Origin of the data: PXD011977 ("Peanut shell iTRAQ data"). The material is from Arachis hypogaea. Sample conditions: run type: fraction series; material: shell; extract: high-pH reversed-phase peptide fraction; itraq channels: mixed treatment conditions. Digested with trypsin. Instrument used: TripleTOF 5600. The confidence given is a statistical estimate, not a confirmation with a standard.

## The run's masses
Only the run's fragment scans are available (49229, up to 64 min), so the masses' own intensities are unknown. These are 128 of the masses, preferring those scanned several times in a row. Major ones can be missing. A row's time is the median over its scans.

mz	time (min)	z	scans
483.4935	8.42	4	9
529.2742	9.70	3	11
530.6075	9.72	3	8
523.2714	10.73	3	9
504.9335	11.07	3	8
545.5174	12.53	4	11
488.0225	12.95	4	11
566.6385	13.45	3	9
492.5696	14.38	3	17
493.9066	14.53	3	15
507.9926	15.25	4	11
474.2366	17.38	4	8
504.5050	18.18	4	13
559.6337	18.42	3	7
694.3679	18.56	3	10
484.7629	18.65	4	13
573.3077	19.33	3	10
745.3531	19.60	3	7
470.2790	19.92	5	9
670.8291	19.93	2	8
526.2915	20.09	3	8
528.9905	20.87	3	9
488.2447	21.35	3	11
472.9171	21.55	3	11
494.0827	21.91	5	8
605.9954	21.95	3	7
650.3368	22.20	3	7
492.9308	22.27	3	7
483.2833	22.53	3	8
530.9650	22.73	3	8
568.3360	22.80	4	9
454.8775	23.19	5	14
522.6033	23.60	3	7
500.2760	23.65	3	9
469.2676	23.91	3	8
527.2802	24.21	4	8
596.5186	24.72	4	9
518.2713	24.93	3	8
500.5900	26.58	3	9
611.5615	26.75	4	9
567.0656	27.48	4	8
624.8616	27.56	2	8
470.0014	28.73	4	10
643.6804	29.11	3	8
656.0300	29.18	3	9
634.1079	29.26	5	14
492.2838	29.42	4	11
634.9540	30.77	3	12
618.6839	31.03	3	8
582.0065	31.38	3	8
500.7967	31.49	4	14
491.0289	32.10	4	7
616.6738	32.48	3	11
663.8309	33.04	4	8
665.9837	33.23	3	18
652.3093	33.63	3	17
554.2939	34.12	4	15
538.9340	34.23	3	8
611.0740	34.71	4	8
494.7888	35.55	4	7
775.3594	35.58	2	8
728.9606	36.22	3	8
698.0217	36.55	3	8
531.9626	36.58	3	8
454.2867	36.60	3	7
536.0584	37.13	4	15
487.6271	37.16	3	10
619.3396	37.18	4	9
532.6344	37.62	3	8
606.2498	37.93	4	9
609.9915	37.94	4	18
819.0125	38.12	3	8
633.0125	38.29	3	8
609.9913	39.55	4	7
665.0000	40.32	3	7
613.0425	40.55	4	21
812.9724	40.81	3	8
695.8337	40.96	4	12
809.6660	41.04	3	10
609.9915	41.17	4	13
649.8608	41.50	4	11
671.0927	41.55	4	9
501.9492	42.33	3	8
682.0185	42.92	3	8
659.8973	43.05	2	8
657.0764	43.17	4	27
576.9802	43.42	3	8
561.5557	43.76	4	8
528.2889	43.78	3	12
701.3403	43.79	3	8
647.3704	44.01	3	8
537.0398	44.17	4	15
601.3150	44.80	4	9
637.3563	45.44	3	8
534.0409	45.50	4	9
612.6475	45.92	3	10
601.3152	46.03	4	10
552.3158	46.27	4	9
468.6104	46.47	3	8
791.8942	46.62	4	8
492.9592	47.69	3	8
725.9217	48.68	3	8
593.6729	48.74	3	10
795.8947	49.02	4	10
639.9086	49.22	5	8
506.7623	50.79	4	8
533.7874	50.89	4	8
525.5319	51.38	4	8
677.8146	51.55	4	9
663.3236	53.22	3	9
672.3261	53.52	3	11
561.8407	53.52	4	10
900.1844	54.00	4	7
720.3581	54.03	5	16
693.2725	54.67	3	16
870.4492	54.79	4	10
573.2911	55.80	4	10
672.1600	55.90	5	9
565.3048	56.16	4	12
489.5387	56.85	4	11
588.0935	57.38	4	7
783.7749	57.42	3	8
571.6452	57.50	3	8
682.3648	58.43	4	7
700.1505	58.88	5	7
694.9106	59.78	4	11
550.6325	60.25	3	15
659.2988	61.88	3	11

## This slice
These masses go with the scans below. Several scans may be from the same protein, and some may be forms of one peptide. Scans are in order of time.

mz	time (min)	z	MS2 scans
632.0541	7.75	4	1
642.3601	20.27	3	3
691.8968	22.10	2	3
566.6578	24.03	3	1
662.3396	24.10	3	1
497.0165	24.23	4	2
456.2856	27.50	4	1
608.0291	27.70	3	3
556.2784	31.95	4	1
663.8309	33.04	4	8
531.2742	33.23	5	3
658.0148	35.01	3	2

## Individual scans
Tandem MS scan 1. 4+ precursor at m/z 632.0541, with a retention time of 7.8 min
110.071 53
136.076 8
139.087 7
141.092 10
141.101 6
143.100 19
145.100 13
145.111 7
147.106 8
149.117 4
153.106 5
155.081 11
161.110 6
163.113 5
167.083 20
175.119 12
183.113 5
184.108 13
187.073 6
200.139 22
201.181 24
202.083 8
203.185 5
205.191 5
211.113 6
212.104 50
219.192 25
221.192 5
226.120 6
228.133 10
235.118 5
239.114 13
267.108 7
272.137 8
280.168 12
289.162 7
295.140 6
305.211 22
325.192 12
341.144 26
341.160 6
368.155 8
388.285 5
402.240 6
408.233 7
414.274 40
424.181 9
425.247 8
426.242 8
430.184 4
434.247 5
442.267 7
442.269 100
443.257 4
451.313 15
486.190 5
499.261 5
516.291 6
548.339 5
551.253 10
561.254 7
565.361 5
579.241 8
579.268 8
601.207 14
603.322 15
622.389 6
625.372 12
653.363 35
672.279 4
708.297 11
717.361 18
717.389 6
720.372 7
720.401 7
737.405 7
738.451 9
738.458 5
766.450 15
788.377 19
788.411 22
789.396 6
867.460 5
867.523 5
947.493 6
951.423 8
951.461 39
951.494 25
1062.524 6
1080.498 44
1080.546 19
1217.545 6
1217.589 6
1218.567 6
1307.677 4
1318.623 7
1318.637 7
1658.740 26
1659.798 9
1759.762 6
Call: [+304.2054]-HPNITPGADTHEYANSNLNR - 99%
Identified fragments:
ion	m/z
b1	442.27
imm. H	110.07
internal-PN	212.10
y9	1080.50
a1	414.27
y8	951.46
b3	653.36
internal-PGAD	341.14
y15	1658.74
cleaved tag	305.21
y7	788.41
internal-NI-CO	200.14
y6	717.36
y5	603.32
b4	766.45
internal-PN-CO	184.11
internal-TH	239.11
internal-PNI	325.19
y1	175.12
a3	625.37
internal-PG	155.08
y12-H2O++	708.30
internal-NI	228.13
a4	738.45
b5-H2O++	425.25
y2-NH3	272.14
internal-NS	202.08
internal-THE	368.16
imm. Y	136.08
internal-HE	267.11
y11	1318.62
y2	289.16
internal-PGA	226.12
b6-NH3	947.49
b17++	1062.52
y4	516.29
y16	1759.76
y10	1217.55
internal-AD	187.07
y10 isotope	1218.57
y3	402.24
b5++	434.25
b5	867.52
y4-NH3	499.26

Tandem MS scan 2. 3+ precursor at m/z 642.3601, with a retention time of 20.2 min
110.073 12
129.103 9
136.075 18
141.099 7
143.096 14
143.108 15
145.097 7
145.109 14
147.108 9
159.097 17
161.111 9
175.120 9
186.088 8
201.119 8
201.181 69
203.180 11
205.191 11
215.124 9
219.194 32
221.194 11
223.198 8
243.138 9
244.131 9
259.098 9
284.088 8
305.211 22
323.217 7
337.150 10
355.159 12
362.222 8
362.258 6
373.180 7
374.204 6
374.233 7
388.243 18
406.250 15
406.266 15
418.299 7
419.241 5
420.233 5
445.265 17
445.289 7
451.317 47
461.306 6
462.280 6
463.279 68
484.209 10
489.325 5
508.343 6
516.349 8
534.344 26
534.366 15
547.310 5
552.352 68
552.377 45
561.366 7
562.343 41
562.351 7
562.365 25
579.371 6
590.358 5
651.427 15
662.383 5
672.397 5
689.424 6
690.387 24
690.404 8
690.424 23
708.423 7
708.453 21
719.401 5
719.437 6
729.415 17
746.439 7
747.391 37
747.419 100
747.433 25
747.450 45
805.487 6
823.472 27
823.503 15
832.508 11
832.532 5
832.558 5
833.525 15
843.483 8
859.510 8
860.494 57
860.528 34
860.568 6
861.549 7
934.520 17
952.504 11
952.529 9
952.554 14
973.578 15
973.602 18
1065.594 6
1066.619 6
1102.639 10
Call: [+304.2054]-TGVQGLIEN[+0.9840]GVTK[+304.2054] - 99%
Identified fragments:
ion	m/z
b2	463.28
y1	451.32
y2	552.38
b6	860.53
y5	823.47
b5	747.43
y4-H2O	690.42
cleaved tag	305.21
y4	708.45
b7	973.60
b2-H2O	445.27
b5-H2O	729.42
y6-H2O	934.52
y3	651.43
a3	534.37
b1	406.27
a6	832.51
b8	1102.64
y6	952.53
b4	690.40
b6-NH3	843.48
b3	562.35
a5	719.44
y5-H2O	805.49
y7	1065.59
b4-H2O	672.40

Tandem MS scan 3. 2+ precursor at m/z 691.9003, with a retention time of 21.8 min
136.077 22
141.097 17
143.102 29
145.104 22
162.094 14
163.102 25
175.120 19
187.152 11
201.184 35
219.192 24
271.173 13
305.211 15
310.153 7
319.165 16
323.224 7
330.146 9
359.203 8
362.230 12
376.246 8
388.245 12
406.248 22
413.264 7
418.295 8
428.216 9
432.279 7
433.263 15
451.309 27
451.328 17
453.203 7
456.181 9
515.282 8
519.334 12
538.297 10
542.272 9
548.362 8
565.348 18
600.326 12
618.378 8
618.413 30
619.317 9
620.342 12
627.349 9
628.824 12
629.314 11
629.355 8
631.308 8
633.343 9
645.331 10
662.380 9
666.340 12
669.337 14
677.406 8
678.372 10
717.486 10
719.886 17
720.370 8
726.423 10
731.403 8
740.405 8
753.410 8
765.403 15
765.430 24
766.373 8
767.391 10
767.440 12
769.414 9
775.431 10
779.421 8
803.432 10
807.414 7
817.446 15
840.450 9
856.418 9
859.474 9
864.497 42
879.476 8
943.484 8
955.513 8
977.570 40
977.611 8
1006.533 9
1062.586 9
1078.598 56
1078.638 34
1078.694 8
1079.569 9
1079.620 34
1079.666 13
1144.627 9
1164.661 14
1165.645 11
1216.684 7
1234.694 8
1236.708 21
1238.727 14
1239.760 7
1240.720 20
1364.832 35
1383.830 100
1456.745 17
Call: [+304.2054]-TLVVQYSIR - 99%
Identified fragments:
ion	m/z
b7-NH3	1078.60
y7	864.50
y8	977.57
b3	618.41
y6	765.43
imm. Y	136.08
b1	406.25
y1	175.12
cleaved tag	305.21
y2-NH3	271.17
y5	666.34
b2	519.33
y4	538.30
b4	717.49

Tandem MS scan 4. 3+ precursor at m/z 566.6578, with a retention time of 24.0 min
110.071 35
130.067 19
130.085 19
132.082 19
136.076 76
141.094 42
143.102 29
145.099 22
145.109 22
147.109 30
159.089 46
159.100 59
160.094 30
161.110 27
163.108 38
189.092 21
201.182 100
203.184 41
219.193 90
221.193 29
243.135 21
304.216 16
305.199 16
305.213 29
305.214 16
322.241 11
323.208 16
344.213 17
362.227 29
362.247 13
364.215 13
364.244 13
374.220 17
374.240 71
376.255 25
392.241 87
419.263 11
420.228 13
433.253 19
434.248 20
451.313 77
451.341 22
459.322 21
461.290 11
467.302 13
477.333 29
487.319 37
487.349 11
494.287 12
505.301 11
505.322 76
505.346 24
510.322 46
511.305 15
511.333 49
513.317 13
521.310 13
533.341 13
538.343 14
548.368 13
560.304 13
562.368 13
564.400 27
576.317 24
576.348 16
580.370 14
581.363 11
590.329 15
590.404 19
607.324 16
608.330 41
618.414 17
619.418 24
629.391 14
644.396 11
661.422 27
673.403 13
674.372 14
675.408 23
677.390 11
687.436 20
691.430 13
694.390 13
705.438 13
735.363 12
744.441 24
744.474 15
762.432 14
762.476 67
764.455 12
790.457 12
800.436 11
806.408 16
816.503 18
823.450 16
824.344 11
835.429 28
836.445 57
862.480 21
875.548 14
Call: [+304.2054]-SLISGLENEK[+304.2054] - 99%
Identified fragments:
ion	m/z
b1	392.24
y1	451.31
b2	505.32
b5	762.48
b2-H2O	487.32
a2	477.33
cleaved tag	305.21
b5-H2O	744.44
b4-H2O	687.44
a3	590.40
b3	618.41
y4-NH3	806.41
y4	823.45
y2	580.37
b6	875.55
b4	705.44
y3	694.39
a1	364.24
y2-H2O	562.37
y3-NH3	677.39

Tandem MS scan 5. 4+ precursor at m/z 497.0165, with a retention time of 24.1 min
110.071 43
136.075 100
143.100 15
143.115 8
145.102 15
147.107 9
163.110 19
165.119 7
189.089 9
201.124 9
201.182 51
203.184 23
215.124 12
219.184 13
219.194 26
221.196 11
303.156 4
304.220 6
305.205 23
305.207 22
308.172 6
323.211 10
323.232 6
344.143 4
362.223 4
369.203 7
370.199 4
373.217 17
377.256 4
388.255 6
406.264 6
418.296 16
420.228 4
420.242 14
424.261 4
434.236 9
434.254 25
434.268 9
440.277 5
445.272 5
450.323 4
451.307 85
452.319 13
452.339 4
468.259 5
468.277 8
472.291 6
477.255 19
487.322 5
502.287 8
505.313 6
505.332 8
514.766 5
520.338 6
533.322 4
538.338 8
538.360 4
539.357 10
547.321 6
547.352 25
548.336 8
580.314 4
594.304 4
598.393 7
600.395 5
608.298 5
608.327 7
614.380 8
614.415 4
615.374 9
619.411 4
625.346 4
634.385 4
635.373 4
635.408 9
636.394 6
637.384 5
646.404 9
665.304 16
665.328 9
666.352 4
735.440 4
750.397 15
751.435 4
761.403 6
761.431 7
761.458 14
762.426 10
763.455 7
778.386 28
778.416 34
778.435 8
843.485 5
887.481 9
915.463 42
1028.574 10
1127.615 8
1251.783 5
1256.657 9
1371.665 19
Call: [+304.2054]-DGMGLHLVEDYK[+304.2054] - 99%
Identified fragments:
ion	m/z
imm. Y	136.08
y1	451.31
imm. H	110.07
b6	915.46
b5	778.42
cleaved tag	305.21
b10	1371.67
b2	477.26
b1	420.24
y1 isotope	452.32
b7	1028.57
b9	1256.66
b4	665.33
a6	887.48
y2	614.38
b8	1127.62
internal-GLH	308.17
b7++	514.77
b3	608.30
a3	580.31
internal-VED	344.14

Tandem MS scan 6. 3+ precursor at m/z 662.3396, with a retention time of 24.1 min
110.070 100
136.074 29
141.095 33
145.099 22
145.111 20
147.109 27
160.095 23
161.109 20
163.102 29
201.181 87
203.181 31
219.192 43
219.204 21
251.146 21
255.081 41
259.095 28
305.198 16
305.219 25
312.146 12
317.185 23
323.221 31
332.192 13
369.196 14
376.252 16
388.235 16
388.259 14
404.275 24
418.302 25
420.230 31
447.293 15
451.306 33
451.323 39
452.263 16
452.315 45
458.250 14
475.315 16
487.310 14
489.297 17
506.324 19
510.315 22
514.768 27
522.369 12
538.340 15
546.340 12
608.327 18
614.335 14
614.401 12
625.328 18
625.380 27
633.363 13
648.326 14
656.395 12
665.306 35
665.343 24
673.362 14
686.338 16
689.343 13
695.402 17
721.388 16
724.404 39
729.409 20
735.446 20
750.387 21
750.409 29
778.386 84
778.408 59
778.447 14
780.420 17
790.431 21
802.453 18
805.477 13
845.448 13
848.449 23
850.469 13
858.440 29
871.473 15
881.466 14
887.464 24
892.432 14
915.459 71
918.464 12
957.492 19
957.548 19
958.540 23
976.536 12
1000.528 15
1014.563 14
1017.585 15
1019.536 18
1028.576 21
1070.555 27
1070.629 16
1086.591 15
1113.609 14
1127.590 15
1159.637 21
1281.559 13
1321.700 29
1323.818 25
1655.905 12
Same neutral mass as scan 5, at another charge and at about the same time. The peaks in common include scan 5's b5, b6, b7, b7++ and b8.
Call: [+304.2054]-DGMGLHLVEDYK[+304.2054] - 99%
Identified fragments:
ion	m/z
imm. H	110.07
b6	915.46
b5	778.41
y1	451.32
b4	665.31
b1	420.23
imm. Y	136.07
y4	858.44
a5	750.41
b7++	514.77
a6	887.46
b7	1028.58
y3	729.41
y5	957.49
b10++	686.34
y6	1070.63
b8	1127.59
b6++	458.25
y2	614.40

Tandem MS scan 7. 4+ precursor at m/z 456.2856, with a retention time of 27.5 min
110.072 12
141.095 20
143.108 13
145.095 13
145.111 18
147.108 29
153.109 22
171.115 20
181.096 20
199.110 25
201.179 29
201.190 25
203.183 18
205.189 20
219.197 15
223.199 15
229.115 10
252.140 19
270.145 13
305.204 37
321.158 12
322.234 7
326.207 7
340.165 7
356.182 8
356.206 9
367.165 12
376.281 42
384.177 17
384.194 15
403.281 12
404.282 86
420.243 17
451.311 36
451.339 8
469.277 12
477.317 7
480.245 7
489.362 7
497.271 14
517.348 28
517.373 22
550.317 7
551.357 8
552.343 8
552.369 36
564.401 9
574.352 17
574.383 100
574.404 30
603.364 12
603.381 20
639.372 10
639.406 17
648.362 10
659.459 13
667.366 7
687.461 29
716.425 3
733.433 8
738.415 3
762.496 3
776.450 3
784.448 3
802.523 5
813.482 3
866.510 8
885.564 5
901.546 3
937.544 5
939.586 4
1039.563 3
Call: [+304.2054]-VLGIPTANLSTK[+304.2054] - 99%
Identified fragments:
ion	m/z
b3	574.38
b1	404.28
a1	376.28
y2	552.37
y1	451.31
b4	687.46
b2	517.37
y3	639.41
internal-PTANL	497.27
internal-PTA	270.15
y6++	469.28
y5	866.51
a2	489.36
b6	885.56
y6	937.54

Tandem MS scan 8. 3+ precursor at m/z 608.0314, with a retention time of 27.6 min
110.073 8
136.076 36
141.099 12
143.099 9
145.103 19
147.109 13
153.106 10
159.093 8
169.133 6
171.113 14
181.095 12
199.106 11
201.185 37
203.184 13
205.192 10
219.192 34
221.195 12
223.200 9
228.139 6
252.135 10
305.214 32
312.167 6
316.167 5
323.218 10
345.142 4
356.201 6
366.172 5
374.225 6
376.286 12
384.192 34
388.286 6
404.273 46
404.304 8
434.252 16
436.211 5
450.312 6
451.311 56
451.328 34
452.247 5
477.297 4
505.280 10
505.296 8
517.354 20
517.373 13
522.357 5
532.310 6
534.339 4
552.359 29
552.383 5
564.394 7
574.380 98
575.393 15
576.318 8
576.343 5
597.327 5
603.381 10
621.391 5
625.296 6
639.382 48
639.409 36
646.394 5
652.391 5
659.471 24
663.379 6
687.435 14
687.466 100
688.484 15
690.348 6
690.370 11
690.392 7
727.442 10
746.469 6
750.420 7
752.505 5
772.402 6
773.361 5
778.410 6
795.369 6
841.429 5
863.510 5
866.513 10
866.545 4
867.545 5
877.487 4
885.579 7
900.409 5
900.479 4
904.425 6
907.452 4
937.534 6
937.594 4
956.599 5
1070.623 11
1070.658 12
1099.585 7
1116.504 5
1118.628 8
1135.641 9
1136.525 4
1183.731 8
The same neutral mass as scan 7, at another charge and at about the same time. Shared peaks include that scan's b3, b4, b6, y1, y2, y3, y5 and y6.
Call: [+304.2054]-VLGIPTANLSTK[+304.2054] - 99%
Identified fragments:
ion	m/z
b4	687.47
b3	574.38
y1	451.31
b1	404.27
y3	639.41
cleaved tag	305.21
y2	552.36
a4	659.47
b3 isotope	575.39
b2	517.37
a1	376.29
b8	1070.66
y5	866.51
y8	1135.64
b9	1183.73
y8-NH3	1118.63
b6	885.58
y6	937.53
y4	752.51
b7	956.60
y3-H2O	621.39
b6-H2O	867.55
y2-H2O	534.34

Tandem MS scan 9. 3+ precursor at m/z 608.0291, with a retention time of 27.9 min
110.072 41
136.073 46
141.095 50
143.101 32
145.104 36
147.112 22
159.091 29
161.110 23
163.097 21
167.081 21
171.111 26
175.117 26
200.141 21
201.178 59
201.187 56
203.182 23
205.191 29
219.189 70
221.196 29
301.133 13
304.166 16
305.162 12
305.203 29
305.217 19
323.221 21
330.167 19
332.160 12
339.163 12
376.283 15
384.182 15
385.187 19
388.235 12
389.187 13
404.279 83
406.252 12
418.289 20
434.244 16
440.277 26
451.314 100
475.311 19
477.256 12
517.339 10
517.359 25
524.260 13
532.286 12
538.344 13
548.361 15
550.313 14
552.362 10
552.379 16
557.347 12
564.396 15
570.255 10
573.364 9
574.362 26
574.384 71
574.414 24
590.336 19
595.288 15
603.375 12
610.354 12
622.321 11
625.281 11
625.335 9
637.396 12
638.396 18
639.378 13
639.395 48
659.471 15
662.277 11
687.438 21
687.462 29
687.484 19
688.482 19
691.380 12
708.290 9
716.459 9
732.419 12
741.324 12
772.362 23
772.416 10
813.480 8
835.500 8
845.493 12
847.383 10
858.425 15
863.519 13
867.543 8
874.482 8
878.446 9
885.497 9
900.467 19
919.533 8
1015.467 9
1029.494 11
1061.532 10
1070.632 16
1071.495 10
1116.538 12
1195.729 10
Same precursor as scan 8 and at about the same time. The peaks in common include that scan's b1, b3, b4, y1, y2 and y3.
Call: [+304.2054]-VLGIPTANLSTK[+304.2054] - 99%
Identified fragments:
ion	m/z
y1	451.31
b1	404.28
b3	574.38
y3	639.40
b4	687.46
b2	517.36
b8	1070.63
a4	659.47
internal-PTAN	384.18
a1	376.28
y2	552.36
y6-H2O	919.53
b6-H2O	867.54

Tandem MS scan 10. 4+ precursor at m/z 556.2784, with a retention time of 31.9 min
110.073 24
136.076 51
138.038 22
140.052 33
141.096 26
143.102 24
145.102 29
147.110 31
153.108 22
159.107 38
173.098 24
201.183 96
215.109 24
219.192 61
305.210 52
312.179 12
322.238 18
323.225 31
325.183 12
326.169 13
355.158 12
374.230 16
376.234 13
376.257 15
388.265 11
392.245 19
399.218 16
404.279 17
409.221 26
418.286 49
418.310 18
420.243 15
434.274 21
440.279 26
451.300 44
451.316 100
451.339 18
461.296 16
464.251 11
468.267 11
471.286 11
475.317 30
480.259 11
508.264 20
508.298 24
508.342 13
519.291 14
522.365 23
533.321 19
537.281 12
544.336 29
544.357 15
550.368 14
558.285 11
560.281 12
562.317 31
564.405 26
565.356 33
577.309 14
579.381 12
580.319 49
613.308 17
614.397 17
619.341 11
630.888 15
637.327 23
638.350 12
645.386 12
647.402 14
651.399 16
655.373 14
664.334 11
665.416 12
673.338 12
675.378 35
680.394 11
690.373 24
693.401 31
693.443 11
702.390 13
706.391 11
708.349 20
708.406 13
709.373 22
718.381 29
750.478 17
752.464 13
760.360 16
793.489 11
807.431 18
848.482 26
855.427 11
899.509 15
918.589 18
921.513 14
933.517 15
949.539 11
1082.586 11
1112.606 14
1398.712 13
Call: no reliable match

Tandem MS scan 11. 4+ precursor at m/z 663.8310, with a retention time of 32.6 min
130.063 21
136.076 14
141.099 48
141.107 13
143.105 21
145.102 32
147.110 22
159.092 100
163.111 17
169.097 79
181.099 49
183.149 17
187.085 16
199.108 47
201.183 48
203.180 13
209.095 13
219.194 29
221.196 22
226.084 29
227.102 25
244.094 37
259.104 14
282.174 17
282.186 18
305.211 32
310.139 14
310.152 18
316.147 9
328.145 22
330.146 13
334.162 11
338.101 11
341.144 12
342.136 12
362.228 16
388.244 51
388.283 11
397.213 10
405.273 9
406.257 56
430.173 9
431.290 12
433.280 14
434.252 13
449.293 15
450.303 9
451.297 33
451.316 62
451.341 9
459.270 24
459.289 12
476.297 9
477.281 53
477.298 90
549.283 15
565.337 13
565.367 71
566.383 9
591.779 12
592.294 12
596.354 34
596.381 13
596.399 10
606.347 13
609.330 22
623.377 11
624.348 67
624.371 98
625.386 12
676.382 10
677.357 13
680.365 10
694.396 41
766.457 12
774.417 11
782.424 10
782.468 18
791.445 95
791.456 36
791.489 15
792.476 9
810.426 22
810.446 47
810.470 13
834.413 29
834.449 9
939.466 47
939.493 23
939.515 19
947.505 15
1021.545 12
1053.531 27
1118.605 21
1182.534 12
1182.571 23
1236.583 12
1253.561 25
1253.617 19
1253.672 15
Call: [+304.2054]-TAFWENEAPALPTEPENK[+304.2054] - 99%
Identified fragments:
ion	m/z
imm. W	159.09
b3	624.37
y12-H2O++	791.45
b2	477.30
y2	565.37
y1	451.32
b1	406.26
b4	810.45
y3	694.40
y4	791.46
cleaved tag	305.21
b6	1053.53
b7	1182.57
b5	939.49
internal-PALPTE	609.33
internal-PTE	328.15
y7	1118.61
b8	1253.62
internal-PAL	282.19
a2	449.29
internal-PTE-H2O	310.14
a3	596.38
b3-H2O	606.35
y3-NH3	677.36
internal-PEN	341.14
b3 isotope	625.39
b8-NH3	1236.58
y6	1021.55
b2-H2O	459.29
y4-NH3	774.42
y3-H2O	676.38
internal-WEN	430.17
a2 isotope	450.30

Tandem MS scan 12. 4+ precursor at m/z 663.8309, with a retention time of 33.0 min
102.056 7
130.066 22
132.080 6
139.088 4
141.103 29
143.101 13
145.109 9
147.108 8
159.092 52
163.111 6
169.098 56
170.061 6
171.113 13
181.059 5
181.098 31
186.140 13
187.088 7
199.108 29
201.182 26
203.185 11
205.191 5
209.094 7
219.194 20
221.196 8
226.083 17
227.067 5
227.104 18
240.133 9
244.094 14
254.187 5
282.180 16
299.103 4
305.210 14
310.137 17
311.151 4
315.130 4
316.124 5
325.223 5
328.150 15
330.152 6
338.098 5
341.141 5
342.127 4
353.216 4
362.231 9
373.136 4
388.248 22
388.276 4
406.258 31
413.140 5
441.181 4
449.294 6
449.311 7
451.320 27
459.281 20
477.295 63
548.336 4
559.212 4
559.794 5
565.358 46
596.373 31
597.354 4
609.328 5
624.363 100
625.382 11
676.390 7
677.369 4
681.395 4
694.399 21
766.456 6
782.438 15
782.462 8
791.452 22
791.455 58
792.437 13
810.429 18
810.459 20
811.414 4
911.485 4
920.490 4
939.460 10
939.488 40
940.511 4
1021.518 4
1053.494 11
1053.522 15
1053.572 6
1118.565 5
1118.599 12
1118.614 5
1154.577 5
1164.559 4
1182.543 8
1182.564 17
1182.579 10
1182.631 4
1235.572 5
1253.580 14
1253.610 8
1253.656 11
Same precursor as scan 11 and at about the same time. The peaks in common include scan 11's b6, b7, b8, y1, y2, y3, y4 and y7.
Call: [+304.2054]-TAFWENEAPALPTEPENK[+304.2054] - 99%
Identified fragments:
ion	m/z
b3	624.36
b2	477.30
y4	791.46
internal-AP	169.10
imm. W	159.09
y2	565.36
b5	939.49
internal-PT-H2O	181.10
b1	406.26
a3	596.37
internal-PT	199.11
internal-AP-CO	141.10
y1	451.32
y3	694.40
b4	810.46
b2-H2O	459.28
internal-EP	227.10
internal-EN-H2O	226.08
internal-PTE-H2O	310.14
internal-PAL	282.18
a4	782.44
b6	1053.52
internal-PTE	328.15
internal-EN	244.09
cleaved tag	305.21
internal-PT-CO	171.11
b4-H2O	792.44
y7	1118.60
b7	1182.58
internal-APA	240.13
b8	1253.61
imm. E	102.06
internal-EP-H2O	209.09
a2	449.31
y3-H2O	676.39
internal-WE	316.12
b8-H2O	1235.57
internal-PALPTE	609.33
internal-PEN	341.14
a7	1154.58
y7++	559.79
y5	920.49
a5	911.49
y2-NH3	548.34
y6	1021.52
internal-WENE	559.21
internal-NEA	315.13
internal-ENE	373.14
b7-H2O	1164.56
internal-APAL	353.22
y3-NH3	677.37

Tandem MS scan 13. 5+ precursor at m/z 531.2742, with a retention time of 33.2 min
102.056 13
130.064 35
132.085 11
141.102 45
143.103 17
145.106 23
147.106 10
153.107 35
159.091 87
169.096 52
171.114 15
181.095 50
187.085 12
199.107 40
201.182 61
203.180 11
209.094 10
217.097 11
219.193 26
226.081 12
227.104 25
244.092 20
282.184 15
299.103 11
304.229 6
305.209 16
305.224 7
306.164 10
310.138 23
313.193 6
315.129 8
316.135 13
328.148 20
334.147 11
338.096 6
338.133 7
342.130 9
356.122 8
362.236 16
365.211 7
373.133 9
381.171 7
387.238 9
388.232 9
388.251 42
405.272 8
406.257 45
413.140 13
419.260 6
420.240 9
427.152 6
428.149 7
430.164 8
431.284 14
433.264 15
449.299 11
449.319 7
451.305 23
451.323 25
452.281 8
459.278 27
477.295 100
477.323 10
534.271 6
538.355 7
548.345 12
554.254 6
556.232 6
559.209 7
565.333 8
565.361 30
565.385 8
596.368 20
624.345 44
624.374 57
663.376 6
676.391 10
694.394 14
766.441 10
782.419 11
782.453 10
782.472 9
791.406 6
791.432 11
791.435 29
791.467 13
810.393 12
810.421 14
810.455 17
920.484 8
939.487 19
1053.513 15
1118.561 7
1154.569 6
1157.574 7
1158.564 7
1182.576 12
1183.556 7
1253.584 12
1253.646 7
Same neutral mass as scan 11, at another charge. The peaks in common include scan 11's b4, b5, b6, b7, y1, y2, y3 and y4.
Call: [+304.2054]-TAFWENEAPALPTEPENK[+304.2054] - 95%
Identified fragments:
ion	m/z
b2	477.30
imm. W	159.09
b3	624.37
b1	406.26
y2	565.36
b2-H2O	459.28
y1	451.32
internal-PTE-H2O	310.14
a3	596.37
internal-PTE	328.15
b5	939.49
b4	810.46
cleaved tag	305.21
internal-PAL	282.18
b6	1053.51
y3	694.39
imm. E	102.06
y4	791.47
b7	1182.58
b8	1253.58
y2-NH3	548.35
y12-H2O++	791.43
a2	449.30
a4	782.45
y3-H2O	676.39
y4-H2O++	387.24
internal-ENE	373.13
internal-WEN	430.16
y5	920.48
internal-NEA	315.13
y7	1118.56
internal-WENE	559.21
a7	1154.57

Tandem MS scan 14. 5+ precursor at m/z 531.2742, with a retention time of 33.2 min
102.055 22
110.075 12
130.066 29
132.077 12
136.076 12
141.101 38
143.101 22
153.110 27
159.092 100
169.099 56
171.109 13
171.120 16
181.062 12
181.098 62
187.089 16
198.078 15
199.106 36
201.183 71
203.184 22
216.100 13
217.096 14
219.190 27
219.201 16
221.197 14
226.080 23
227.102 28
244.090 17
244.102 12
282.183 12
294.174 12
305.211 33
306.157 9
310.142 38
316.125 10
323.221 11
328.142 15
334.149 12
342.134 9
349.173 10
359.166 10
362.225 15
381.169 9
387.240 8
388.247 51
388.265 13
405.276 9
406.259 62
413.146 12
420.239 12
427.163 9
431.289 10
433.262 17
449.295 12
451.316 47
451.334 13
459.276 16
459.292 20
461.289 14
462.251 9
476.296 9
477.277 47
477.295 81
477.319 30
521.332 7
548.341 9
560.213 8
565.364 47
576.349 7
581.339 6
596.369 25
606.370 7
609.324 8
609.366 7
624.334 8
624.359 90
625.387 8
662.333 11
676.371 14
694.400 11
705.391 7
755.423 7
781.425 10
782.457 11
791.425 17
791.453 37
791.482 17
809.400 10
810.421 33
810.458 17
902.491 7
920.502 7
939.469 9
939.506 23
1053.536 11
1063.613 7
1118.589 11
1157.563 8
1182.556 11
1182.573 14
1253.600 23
Same precursor as scan 13 and at about the same time. The peaks in common include scan 13's b6, b7, b8, y1, y2, y3, y4 and y5.
Call: [+304.2054]-TAFWENEAPALPTEPENK[+304.2054] - 98%
Identified fragments:
ion	m/z
imm. W	159.09
b3	624.36
b2	477.30
b1	406.26
y1	451.32
y2	565.36
y4	791.45
cleaved tag	305.21
a3	596.37
b5	939.51
b8	1253.60
imm. E	102.06
b2-H2O	459.29
y12-H2O++	791.43
b4	810.46
b7	1182.57
y3-H2O	676.37
internal-PAL	282.18
a2	449.30
b6	1053.54
y3	694.40
a4	782.46
y7	1118.59
y2-NH3	548.34
internal-PALPTE	609.32
b3-H2O	606.37
y5-H2O	902.49
y5	920.50

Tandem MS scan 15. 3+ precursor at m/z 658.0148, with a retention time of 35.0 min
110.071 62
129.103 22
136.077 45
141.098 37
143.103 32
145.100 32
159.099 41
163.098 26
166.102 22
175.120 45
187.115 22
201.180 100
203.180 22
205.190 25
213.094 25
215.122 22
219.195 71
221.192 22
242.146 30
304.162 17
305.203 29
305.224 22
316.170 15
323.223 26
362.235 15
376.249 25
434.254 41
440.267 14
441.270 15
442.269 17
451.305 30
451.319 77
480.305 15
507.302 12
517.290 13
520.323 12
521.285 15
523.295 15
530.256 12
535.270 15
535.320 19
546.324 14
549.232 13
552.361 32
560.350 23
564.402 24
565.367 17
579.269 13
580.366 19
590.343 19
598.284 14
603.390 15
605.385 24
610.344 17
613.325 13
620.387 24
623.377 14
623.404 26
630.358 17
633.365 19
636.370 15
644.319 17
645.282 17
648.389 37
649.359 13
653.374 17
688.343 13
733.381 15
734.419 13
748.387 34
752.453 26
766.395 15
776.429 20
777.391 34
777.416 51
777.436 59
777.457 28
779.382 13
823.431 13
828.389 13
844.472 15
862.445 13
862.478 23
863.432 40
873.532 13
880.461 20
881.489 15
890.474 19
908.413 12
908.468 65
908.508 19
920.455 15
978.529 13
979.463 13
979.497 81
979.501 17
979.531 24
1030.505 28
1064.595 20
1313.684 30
Call: [+304.2054]-ETLEMALQEATK[+304.2054] - 99%
Identified fragments:
ion	m/z
y1	451.32
b5	908.47
b4	777.44
b1	434.25
b3	648.39
y2	552.36
y3	623.40
y4	752.45
y3-H2O	605.39
a3	620.39
y5-H2O	862.48
y7	1064.60
b5-H2O	890.47
b2	535.32
b6	979.50
b3-H2O	630.36
internal-MAL	316.17
b2-H2O	517.29
y4-H2O	734.42
a2	507.30

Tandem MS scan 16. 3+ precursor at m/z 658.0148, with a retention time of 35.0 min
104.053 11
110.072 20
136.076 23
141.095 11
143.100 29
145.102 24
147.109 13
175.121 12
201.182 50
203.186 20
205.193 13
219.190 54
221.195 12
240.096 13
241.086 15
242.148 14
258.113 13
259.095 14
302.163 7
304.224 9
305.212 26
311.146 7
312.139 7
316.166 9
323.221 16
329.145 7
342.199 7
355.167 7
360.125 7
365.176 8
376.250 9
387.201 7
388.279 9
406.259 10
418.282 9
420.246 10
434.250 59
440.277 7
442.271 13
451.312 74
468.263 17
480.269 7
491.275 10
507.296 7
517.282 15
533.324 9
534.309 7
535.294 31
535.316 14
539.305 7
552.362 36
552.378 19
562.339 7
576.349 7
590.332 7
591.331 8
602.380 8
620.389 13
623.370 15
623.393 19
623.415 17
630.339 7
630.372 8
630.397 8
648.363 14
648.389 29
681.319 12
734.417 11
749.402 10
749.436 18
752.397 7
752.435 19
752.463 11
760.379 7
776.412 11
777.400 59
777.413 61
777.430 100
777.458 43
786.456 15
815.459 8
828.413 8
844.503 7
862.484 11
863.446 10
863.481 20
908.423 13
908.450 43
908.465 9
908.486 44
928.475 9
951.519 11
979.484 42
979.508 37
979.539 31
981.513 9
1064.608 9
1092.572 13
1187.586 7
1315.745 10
The same precursor as scan 15 and at about the same time. Shared peaks include that scan's b3, b4, b5, b6, y1, y2, y3 and y7.
Call: [+304.2054]-ETLEMALQEATK[+304.2054] - 99%
Identified fragments:
ion	m/z
b4	777.43
y1	451.31
b1	434.25
b6	979.51
y2	552.36
b2	535.29
b3	648.39
cleaved tag	305.21
y5-NH3	863.48
y4	752.44
y3	623.39
a4	749.44
b2-H2O	517.28
y2-NH3	535.32
b7	1092.57
a3	620.39
imm. M	104.05
y4-H2O	734.42
y5-H2O	862.48
a1	406.26
internal-MAL	316.17
b5	908.47
y7	1064.61
b3-H2O	630.37
internal-QEA	329.15
a2	507.30

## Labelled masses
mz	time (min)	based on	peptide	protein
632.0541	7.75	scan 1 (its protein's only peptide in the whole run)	[+304.2054]-HPNITPGADTHEYANSNLNR	RRM domain-containing protein (A0A444XTG5) (rests on one peptide)
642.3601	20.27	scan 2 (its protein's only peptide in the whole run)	[+304.2054]-TGVQGLIEN[+0.9840]GVTK[+304.2054]	Fe2OG dioxygenase domain-containing protein (A0A444Y2V4) (rests on one peptide)
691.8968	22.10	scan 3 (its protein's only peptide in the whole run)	[+304.2054]-TLVVQYSIR	Calreticulin (A0A445A8Z7) (rests on one peptide)
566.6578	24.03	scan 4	[+304.2054]-SLISGLENEK[+304.2054]	MAR-binding filament-like protein (A0A445CII2)
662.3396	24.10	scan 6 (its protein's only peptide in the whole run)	[+304.2054]-DGMGLHLVEDYK[+304.2054]	O-fucosyltransferase family protein (A0A444YAL0) (rests on one peptide)
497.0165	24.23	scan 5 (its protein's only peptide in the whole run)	[+304.2054]-DGMGLHLVEDYK[+304.2054]	O-fucosyltransferase family protein (A0A444YAL0) (rests on one peptide)
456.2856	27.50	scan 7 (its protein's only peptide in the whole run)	[+304.2054]-VLGIPTANLSTK[+304.2054]	riboflavin kinase (A0A445DRG8) (rests on one peptide)
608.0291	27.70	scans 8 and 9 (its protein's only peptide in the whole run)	[+304.2054]-VLGIPTANLSTK[+304.2054]	riboflavin kinase (A0A445DRG8) (rests on one peptide)
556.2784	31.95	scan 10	not assigned	-
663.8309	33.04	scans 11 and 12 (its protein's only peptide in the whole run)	[+304.2054]-TAFWENEAPALPTEPENK[+304.2054]	HMA domain-containing protein (A0A445EEB0) (or a close relative) (rests on one peptide)
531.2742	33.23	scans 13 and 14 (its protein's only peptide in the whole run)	[+304.2054]-TAFWENEAPALPTEPENK[+304.2054]	HMA domain-containing protein (A0A445EEB0) (or a close relative) (rests on one peptide)
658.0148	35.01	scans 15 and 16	[+304.2054]-ETLEMALQEATK[+304.2054]	MAR-binding filament-like protein (A0A445CII2)

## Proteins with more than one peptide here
- Scans 4, 15 and 16: 2 peptides of MAR-binding filament-like protein (Ahy_A07g037363, A0A445CII2). These scans cover residues 561-572 and 593-602 of its 706 residues.